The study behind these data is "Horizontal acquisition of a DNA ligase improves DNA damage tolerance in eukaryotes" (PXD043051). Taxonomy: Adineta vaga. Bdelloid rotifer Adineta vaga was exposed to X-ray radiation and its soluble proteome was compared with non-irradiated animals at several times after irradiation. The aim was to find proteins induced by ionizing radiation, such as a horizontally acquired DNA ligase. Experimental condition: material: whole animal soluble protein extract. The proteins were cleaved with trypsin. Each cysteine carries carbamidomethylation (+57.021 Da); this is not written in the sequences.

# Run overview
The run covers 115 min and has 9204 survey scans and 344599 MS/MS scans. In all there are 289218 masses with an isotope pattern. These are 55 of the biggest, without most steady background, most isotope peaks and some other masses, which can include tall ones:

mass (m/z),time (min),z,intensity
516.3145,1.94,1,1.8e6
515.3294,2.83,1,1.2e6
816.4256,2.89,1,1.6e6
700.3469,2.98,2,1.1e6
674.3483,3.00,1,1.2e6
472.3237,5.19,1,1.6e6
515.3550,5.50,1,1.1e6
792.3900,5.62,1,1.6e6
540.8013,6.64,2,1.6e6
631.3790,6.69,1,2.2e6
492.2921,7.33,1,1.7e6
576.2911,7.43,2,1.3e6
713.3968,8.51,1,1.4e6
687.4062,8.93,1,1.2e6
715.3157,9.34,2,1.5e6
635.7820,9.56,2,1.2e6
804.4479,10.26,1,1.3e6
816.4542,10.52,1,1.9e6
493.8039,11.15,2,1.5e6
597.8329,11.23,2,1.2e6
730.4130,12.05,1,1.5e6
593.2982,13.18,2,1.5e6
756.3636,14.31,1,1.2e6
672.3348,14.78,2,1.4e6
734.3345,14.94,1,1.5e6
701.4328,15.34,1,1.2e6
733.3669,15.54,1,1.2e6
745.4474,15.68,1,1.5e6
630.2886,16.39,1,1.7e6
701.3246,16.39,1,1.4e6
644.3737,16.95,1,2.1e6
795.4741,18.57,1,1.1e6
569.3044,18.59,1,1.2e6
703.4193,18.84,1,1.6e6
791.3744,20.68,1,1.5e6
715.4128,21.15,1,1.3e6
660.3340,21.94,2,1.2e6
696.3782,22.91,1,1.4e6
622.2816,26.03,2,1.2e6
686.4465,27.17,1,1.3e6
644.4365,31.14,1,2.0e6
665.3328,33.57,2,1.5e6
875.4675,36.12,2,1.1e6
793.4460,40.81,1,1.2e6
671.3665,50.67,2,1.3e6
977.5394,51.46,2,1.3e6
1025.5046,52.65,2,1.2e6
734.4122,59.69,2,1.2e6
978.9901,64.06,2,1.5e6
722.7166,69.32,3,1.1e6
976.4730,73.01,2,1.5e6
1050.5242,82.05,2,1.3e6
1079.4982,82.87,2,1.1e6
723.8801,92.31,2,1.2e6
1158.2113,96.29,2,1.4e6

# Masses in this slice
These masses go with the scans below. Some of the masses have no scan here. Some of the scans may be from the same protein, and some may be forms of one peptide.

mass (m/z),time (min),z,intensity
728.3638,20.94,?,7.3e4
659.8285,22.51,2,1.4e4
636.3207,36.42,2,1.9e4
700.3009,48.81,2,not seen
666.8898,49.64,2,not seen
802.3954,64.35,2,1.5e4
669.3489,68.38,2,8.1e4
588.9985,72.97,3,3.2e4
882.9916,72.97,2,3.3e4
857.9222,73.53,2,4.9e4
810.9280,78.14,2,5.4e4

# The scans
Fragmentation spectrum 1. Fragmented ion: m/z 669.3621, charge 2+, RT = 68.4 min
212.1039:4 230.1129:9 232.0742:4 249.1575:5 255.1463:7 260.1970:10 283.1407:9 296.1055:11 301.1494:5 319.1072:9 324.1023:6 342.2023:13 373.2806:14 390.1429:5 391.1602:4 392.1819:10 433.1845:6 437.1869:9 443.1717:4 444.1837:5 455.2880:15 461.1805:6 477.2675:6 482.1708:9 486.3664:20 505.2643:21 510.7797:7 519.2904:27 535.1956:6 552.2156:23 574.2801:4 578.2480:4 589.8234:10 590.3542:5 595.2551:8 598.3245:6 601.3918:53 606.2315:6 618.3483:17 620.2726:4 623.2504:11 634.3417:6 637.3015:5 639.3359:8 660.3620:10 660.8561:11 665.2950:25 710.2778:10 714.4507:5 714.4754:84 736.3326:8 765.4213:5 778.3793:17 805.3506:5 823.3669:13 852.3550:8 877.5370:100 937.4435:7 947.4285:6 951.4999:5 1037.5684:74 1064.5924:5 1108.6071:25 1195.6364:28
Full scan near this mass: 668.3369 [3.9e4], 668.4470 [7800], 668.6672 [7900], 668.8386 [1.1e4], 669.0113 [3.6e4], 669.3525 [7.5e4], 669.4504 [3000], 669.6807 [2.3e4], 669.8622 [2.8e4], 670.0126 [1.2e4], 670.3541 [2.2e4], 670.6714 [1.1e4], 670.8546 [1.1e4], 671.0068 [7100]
Top candidate: AASACYIDLIIK
How sure: very high
Labelled peaks: b3-H2O (212.1039); b3 (230.1129); int. AC (232.0742); y2 (260.1970); b4-H2O (283.1407); int. CY-CO (296.1055); b4 (301.1494); int. SAC (319.1072); int. CY (324.1023); int. IDL (342.2023); y3 (373.2806); int. ASAC (390.1429); int. YID (392.1819); a5 (433.1845); int. CYI (437.1869); b5-H2O (443.1717); int. IDLI (455.2880); b5 (461.1805); int. SACY (482.1708); y4 (486.3664); int. YIDL (505.2643); y8-NH3++ (510.7797); y8++ (519.2904); int. CYID (552.2156); y10++ (598.3245); y5 (601.3918); b6-H2O (606.2315); y6 (714.4754); b8 (852.3550); y7 (877.5370); b9-H2O (947.4285); y8 (1037.5684); y9 (1108.6071); y10 (1195.6364)

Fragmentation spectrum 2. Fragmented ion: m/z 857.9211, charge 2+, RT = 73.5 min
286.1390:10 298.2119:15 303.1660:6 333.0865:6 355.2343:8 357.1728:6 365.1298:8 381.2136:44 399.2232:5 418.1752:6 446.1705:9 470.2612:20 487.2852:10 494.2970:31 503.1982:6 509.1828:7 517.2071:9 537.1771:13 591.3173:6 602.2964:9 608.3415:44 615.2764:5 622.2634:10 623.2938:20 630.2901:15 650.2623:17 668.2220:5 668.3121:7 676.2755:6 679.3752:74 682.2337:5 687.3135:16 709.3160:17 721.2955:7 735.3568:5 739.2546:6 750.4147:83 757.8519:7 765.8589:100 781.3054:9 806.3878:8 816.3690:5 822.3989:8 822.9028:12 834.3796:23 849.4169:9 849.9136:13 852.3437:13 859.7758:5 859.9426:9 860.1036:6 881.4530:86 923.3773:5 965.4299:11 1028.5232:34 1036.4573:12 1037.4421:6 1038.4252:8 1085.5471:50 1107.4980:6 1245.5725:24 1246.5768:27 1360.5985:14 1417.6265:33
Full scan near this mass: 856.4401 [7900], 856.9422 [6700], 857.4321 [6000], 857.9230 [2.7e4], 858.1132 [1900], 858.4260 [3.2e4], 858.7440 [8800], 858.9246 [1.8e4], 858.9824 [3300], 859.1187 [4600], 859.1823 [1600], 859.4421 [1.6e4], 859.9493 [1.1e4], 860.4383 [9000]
Top candidate: ALLGDCGFMAANLYAK
How sure: very high
Labelled peaks: int. LGD (286.1390); b3 (298.2119); int. GDC (333.0865); b4 (355.2343); int. CGF (365.1298); y3 (381.2136); int. LLGD (399.2232); int. LGDC (446.1705); b5 (470.2612); y4 (494.2970); y5-NH3 (591.3173); a6 (602.2964); y5 (608.3415); y11++ (623.2938); b6 (630.2901); y6 (679.3752); b7 (687.3135); y13++ (709.3160); y7 (750.4147); y14++ (765.8589); a8 (806.3878); b8-H2O (816.3690); y15++ (822.3989); y15++ isotope (822.9028); b8 (834.3796); y8 (881.4530); b9 (965.4299); y9 (1028.5232); b10 (1036.4573); y10 (1085.5471); b11 (1107.4980); y11 (1245.5725); y11 isotope (1246.5768); y12 (1360.5985); y13 (1417.6265)

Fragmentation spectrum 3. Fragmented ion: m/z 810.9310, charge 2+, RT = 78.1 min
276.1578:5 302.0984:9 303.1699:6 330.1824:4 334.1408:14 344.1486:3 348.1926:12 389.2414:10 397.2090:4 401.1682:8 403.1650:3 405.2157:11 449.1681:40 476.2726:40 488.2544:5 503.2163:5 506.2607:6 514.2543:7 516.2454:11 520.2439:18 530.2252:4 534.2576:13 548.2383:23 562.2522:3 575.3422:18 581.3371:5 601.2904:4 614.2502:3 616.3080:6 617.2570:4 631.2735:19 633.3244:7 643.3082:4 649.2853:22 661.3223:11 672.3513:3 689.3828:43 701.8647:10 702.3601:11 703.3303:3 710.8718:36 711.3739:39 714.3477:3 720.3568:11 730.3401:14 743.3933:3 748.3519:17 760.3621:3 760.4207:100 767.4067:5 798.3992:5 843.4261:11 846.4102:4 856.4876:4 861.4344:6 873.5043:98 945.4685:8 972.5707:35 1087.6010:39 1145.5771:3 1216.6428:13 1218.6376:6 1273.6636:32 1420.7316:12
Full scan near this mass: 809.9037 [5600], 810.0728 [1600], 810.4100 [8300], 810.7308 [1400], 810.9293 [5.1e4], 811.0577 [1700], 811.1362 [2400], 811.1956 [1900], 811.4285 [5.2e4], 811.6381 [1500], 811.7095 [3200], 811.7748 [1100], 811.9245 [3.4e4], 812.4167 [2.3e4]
Top candidate: SIFGEDVLANVSIEK
How sure: very high
Labelled peaks: y2 (276.1578); int. GED (302.0984); b3-H2O (330.1824); int. FGE (334.1408); int. EDV (344.1486); b3 (348.1926); y3 (389.2414); int. GEDV (401.1682); b4 (405.2157); int. FGED (449.1681); y4 (476.2726); a5 (506.2607); b5-H2O (516.2454); b5 (534.2576); y5 (575.3422); b6-H2O (631.2735); b6 (649.2853); y6-NH3 (672.3513); y6 (689.3828); y13-H2O++ (701.8647); y13-NH3++ (702.3601); y13++ (710.8718); y13++ isotope (711.3739); a7 (720.3568); b7-H2O (730.3401); y7-NH3 (743.3933); b7 (748.3519); y7 (760.4207); y14++ (767.4067); b8-H2O (843.4261); y8-NH3 (856.4876); b8 (861.4344); y8 (873.5043); y9 (972.5707); y10 (1087.6010); b11 (1145.5771); y11 (1216.6428); y12 (1273.6636); y13 (1420.7316)

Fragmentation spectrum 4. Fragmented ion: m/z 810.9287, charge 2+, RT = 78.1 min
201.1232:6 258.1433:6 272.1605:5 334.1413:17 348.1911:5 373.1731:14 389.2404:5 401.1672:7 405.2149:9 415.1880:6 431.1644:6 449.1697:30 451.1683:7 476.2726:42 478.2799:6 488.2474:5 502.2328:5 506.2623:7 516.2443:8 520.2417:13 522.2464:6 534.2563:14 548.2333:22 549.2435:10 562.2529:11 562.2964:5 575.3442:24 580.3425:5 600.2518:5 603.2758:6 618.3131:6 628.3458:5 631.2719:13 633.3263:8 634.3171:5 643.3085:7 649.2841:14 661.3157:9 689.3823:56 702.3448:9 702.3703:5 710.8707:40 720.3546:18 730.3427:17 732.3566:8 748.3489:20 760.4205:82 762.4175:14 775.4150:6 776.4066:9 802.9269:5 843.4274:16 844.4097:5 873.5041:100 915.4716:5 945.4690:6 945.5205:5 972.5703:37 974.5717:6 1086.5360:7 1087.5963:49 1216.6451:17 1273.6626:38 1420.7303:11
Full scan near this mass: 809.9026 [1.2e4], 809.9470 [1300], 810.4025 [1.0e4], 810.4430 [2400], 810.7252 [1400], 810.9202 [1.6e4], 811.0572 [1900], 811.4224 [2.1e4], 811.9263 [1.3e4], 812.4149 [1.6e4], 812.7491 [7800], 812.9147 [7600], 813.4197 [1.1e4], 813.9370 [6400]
Same precursor as scan 3 and at about the same time. Shared peaks include scan 3's y7, y8, y9, y10, y11, y12, y13 and y13++.
Top candidate: SIFGEDVLANVSIEK
How sure: very high
Labelled peaks: b2 (201.1232); y2-H2O (258.1433); int. FGE (334.1413); b3 (348.1911); y3 (389.2404); int. GEDV (401.1672); b4 (405.2149); int. FGED (449.1697); y4 (476.2726); y9-NH3++ (478.2799); a5 (506.2623); b5-H2O (516.2443); b5 (534.2563); y5 (575.3442); b6-H2O (631.2719); b6 (649.2841); y6 (689.3823); y13++ (710.8707); a7 (720.3546); b7-H2O (730.3427); b7 (748.3489); y7 (760.4205); b8-H2O (843.4274); y8 (873.5041); y9 (972.5703); y10 (1087.5963); y11 (1216.6451); y12 (1273.6626); y13 (1420.7303)

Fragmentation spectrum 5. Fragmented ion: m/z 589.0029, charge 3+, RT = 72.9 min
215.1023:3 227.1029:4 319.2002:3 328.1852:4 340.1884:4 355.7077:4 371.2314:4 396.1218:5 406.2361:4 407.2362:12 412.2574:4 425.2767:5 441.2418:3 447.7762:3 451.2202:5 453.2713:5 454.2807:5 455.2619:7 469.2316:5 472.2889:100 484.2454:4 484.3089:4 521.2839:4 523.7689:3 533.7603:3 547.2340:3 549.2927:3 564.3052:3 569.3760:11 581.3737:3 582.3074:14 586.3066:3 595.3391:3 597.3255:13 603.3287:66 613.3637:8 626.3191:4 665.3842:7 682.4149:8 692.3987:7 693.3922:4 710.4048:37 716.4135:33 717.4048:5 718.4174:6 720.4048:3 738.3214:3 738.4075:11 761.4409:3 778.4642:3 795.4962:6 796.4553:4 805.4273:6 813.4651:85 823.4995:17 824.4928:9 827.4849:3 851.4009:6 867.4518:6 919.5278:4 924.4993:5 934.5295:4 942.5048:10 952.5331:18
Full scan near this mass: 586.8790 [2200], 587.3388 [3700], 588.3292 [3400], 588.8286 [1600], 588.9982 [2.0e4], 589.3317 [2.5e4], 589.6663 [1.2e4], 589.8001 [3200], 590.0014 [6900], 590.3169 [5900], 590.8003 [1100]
Top candidate: LKEPELLEPLMPSIR
How sure: very high
Labelled peaks: int. EP (227.1029); int. PEL (340.1884); b6++ (355.7077); b3 (371.2314); y7++ (407.2362); int. PELL (453.2713); y4-H2O (454.2807); y4-NH3 (455.2619); int. EPEL (469.2316); y4 (472.2889); y5-NH3 (586.3066); b5 (597.3255); y5 (603.3287); a6 (682.4149); b6-H2O (692.3987); b6 (710.4048); y6 (716.4135); a7 (795.4962); y7 (813.4651); b7 (823.4995); y8-H2O (924.4993); b8-H2O (934.5295); y8 (942.5048); b8 (952.5331)

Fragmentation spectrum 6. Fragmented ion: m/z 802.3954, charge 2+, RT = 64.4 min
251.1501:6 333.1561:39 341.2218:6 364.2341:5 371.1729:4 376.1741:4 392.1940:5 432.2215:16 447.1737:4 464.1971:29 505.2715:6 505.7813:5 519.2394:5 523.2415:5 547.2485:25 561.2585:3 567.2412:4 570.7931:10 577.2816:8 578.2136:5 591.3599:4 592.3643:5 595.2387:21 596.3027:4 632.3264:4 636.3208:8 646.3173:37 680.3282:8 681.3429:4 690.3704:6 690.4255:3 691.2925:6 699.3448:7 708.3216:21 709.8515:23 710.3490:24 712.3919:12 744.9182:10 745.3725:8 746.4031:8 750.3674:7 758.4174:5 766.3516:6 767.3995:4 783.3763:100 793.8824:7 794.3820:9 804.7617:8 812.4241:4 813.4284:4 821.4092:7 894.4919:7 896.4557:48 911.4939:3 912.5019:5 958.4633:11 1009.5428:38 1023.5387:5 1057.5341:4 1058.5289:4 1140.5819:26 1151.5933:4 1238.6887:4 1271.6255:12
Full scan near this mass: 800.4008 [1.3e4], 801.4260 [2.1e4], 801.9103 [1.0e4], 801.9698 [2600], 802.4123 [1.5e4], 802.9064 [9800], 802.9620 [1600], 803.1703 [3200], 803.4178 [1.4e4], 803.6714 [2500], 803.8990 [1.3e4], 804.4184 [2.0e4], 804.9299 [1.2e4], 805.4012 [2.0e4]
Top candidate: NAFMMLIHVDQER
How sure: very high
Labelled peaks: int. IH (251.1501); b3 (333.1561); int. LIH (364.2341); int. MML (376.1741); y6++ (392.1940); y3 (432.2215); b4-NH3 (447.1737); b4 (464.1971); y8++ (505.2715); int. FMML (523.2415); y4 (547.2485); a5 (567.2412); y9++ (570.7931); b5-NH3 (578.2136); b5 (595.2387); y10++ (636.3208); y5 (646.3173); a6 (680.3282); b6-NH3 (691.2925); b6 (708.3216); y11++ (709.8515); y11++ isotope (710.3490); y12++ (745.3725); y6-NH3 (766.3516); y6 (783.3763); prec-NH3++ (793.8824); prec-NH3++ isotope (794.3820); b7 (821.4092); y7 (896.4557); b8 (958.4633); y8 (1009.5428); b9 (1057.5341); b9 isotope (1058.5289); y9 (1140.5819); y10 (1271.6255)

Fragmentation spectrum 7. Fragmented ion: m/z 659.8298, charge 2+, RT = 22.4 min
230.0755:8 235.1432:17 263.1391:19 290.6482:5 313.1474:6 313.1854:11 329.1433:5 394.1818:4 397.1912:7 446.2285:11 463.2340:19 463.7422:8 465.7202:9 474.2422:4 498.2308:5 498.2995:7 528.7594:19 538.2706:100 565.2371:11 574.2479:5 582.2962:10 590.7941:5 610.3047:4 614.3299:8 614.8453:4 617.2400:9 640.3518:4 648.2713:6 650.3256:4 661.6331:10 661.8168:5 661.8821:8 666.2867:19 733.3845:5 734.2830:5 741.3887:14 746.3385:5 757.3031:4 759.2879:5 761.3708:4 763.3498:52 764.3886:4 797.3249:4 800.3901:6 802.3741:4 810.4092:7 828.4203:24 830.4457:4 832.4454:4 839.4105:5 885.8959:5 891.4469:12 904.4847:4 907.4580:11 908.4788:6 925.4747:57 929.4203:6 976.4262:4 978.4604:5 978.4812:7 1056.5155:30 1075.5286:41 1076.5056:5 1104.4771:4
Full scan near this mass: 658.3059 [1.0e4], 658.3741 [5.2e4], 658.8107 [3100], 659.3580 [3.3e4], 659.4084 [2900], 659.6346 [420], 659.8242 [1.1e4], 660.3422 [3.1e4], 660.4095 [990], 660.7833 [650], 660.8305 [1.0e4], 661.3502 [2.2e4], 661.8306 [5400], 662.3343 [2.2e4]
Top candidate: YVMPSQDHTIK
How sure: high
Labelled peaks: a2 (235.1432); b2 (263.1391); b3 (394.1818); y4 (498.2995); y9++ (528.7594); int. PSQDH (565.2371); int. PSQDHT (666.2867); y6 (741.3887); y7-H2O (810.4092); y7 (828.4203); y8-H2O (907.4580); y8 (925.4747); y9 (1056.5155)
Apparently also in the isolation window: MIPSKPMCVEK/2 at m/z 660.33, with y6 (763.3498); y7 (891.4469); y8 (978.4812); y9 (1075.5286)

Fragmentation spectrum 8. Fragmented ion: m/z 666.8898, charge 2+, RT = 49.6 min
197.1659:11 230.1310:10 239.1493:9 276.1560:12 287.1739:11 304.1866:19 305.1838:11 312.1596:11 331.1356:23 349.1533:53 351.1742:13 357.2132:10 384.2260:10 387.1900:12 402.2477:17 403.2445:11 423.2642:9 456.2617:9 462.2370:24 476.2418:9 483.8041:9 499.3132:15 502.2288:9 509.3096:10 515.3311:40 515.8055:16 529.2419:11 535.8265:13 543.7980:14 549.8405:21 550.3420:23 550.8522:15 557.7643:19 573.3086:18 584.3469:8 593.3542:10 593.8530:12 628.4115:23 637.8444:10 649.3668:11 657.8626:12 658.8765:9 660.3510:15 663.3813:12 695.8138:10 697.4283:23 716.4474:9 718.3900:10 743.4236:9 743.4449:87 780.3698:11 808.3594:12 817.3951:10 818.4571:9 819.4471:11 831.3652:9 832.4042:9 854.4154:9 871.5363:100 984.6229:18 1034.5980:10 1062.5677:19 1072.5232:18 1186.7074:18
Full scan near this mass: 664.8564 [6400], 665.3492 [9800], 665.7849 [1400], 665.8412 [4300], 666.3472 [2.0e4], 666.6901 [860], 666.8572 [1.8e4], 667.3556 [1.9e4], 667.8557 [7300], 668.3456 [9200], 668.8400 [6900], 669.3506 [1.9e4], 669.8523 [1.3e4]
Top candidate: FSNLKDLIVQR
How sure: very high
Labelled peaks: b3-H2O (331.1356); b3 (349.1533); int. LKD (357.2132); y3 (402.2477); b4 (462.2370); y8-H2O++ (483.8041); y4 (515.3311); b9++ (515.8055); y9++ (549.8405); y9++ isotope (550.3420); b5-NH3 (573.3086); y10-H2O++ (584.3469); y10++ (593.3542); y10++ isotope (593.8530); y5 (628.4115); y6 (743.4449); y7 (871.5363); y8 (984.6229)

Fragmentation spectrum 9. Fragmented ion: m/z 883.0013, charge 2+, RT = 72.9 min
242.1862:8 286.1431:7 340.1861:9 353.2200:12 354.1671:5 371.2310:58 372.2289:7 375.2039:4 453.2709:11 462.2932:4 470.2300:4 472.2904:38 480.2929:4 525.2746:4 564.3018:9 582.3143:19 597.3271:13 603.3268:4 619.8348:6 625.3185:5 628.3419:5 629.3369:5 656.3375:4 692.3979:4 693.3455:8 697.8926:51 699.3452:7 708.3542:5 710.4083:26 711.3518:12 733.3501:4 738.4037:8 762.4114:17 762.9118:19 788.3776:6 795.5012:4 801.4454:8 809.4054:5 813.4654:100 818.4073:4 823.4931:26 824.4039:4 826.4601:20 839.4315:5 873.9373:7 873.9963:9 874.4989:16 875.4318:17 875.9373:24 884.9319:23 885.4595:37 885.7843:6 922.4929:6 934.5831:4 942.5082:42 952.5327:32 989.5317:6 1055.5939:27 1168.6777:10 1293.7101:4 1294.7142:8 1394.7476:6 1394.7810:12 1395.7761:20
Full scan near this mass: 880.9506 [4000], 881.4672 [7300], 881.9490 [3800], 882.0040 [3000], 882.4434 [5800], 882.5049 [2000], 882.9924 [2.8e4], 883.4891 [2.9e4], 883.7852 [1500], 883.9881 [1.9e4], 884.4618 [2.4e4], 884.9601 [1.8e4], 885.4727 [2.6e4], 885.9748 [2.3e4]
Same neutral mass as scan 5, in a different charge state and at about the same time. Shared peaks include that scan's b5, b6, b7, b8, y4, y5, y7 and y8.
Top candidate: LKEPELLEPLMPSIR
How sure: very high
Labelled peaks: b2 (242.1862); int. PEL (340.1861); b3-H2O (353.2200); b3 (371.2310); int. PELL (453.2709); y4 (472.2904); int. PELLE (582.3143); b5 (597.3271); y5 (603.3268); b6-H2O (692.3979); y12++ (697.8926); b6 (710.4083); y13++ (762.4114); y13++ isotope (762.9118); a7 (795.5012); y7 (813.4654); b7 (823.4931); y14++ (826.4601); prec-H2O++ (873.9963); prec-H2O++ isotope (874.4989); y8 (942.5082); b8 (952.5327); y9 (1055.5939); y10 (1168.6777); b11 (1293.7101); y12 (1394.7810); y12 isotope (1395.7761)

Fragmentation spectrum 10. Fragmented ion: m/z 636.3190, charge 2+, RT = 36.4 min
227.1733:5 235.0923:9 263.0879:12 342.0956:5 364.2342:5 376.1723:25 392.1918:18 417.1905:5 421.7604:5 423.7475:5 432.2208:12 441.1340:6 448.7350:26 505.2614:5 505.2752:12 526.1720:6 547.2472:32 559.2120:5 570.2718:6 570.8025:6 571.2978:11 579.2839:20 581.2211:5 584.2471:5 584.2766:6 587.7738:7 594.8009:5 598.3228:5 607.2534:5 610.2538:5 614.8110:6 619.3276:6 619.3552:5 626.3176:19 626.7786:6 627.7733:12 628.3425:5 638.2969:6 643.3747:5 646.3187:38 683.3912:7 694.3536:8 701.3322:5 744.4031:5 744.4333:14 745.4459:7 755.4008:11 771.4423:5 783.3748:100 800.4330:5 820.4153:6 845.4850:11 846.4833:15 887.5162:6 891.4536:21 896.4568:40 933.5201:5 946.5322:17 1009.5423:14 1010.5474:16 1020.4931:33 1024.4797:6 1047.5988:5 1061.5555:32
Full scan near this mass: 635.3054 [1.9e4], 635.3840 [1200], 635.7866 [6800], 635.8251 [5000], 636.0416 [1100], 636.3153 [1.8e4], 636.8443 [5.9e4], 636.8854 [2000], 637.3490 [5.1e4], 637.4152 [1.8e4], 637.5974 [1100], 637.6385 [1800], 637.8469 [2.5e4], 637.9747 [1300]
Relative to scan 6, the neutral mass is about 332.15 Da lighter. The peaks in common include that scan's y4, y5, y6, y6++, y7, y8, y8++ and y9++. Moved by the same mass: scan 6's b5 to 263.0879 (b2 here), b6 to 376.1723 (b3 here), b8 to 626.3176 (b5 here).
Top candidate: MMLIHVDQER
How sure: very high
Labelled peaks: int. LI (227.1733); a2 (235.0923); b2 (263.0879); int. LIH (364.2342); b3 (376.1723); y6++ (392.1918); y3 (432.2208); y7++ (448.7350); y8++ (505.2752); y4 (547.2472); y9++ (570.8025); a5 (598.3228); b5 (626.3176); y5 (646.3187); y6 (783.3748); y7 (896.4568); y8 (1009.5423); y8 isotope (1010.5474)

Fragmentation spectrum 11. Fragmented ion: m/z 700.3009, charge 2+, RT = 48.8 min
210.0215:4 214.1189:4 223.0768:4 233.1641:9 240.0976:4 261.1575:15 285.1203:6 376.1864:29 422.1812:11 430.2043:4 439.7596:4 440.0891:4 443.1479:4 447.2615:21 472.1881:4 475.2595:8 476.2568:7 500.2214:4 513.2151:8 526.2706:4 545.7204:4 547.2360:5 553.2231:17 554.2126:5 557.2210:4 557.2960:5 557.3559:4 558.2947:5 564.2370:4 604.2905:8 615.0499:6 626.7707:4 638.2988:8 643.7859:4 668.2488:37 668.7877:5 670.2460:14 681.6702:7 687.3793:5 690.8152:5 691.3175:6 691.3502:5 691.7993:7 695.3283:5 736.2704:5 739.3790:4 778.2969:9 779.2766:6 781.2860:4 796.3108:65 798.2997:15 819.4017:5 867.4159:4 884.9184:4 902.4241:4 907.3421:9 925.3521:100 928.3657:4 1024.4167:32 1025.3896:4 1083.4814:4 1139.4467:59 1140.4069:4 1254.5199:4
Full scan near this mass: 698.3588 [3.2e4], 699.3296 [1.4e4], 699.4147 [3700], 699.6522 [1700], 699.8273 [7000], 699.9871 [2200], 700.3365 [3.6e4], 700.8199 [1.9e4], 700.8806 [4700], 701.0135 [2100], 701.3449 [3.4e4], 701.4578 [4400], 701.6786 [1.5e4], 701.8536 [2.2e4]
Top candidate: FLDVEQDMSCR
How sure: very high
Labelled peaks: a2 (233.1641); b2 (261.1575); b3 (376.1864); y3 (422.1812); a4 (447.2615); b4 (475.2595); y4 (553.2231); b5 (604.2905); y10++ (626.7707); y5 (668.2488); y6-H2O (778.2969); y6-NH3 (779.2766); y6 (796.3108); y7-H2O (907.3421); y7 (925.3521); y8 (1024.4167); y9 (1139.4467)

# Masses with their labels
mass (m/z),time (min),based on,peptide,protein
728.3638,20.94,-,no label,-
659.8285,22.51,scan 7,YVMPSQDHTIK,Coatomer subunit beta (A0A814PYV2)
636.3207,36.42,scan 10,MMLIHVDQER,Coatomer subunit beta (A0A814PYV2)
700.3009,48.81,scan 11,FLDVEQDMSCR,Coatomer subunit beta (A0A814PYV2)
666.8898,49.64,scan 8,FSNLKDLIVQR,a variant or close relative of Coatomer subunit beta (A0A814PYV2)
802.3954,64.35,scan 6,NAFMMLIHVDQER,Coatomer subunit beta (A0A814PYV2)
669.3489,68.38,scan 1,AASACYIDLIIK,a variant or close relative of Coatomer subunit beta (A0A814PYV2)
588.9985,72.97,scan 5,LKEPELLEPLMPSIR,Coatomer subunit beta (A0A814PYV2)
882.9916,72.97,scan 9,LKEPELLEPLMPSIR,Coatomer subunit beta (A0A814PYV2)
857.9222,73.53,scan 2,ALLGDCGFMAANLYAK,a variant or close relative of Coatomer subunit beta (A0A814PYV2)
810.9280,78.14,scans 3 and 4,SIFGEDVLANVSIEK,a variant or close relative of Coatomer subunit beta (A0A814PYV2)

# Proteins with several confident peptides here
- Scans 1, 2, 3, 4, 5, 6, 7, 8, 9, 10 and 11: 9 peptides of Coatomer subunit beta (EDS130_LOCUS20576, A0A814PYV2, Adineta ricciae) or of its close relatives.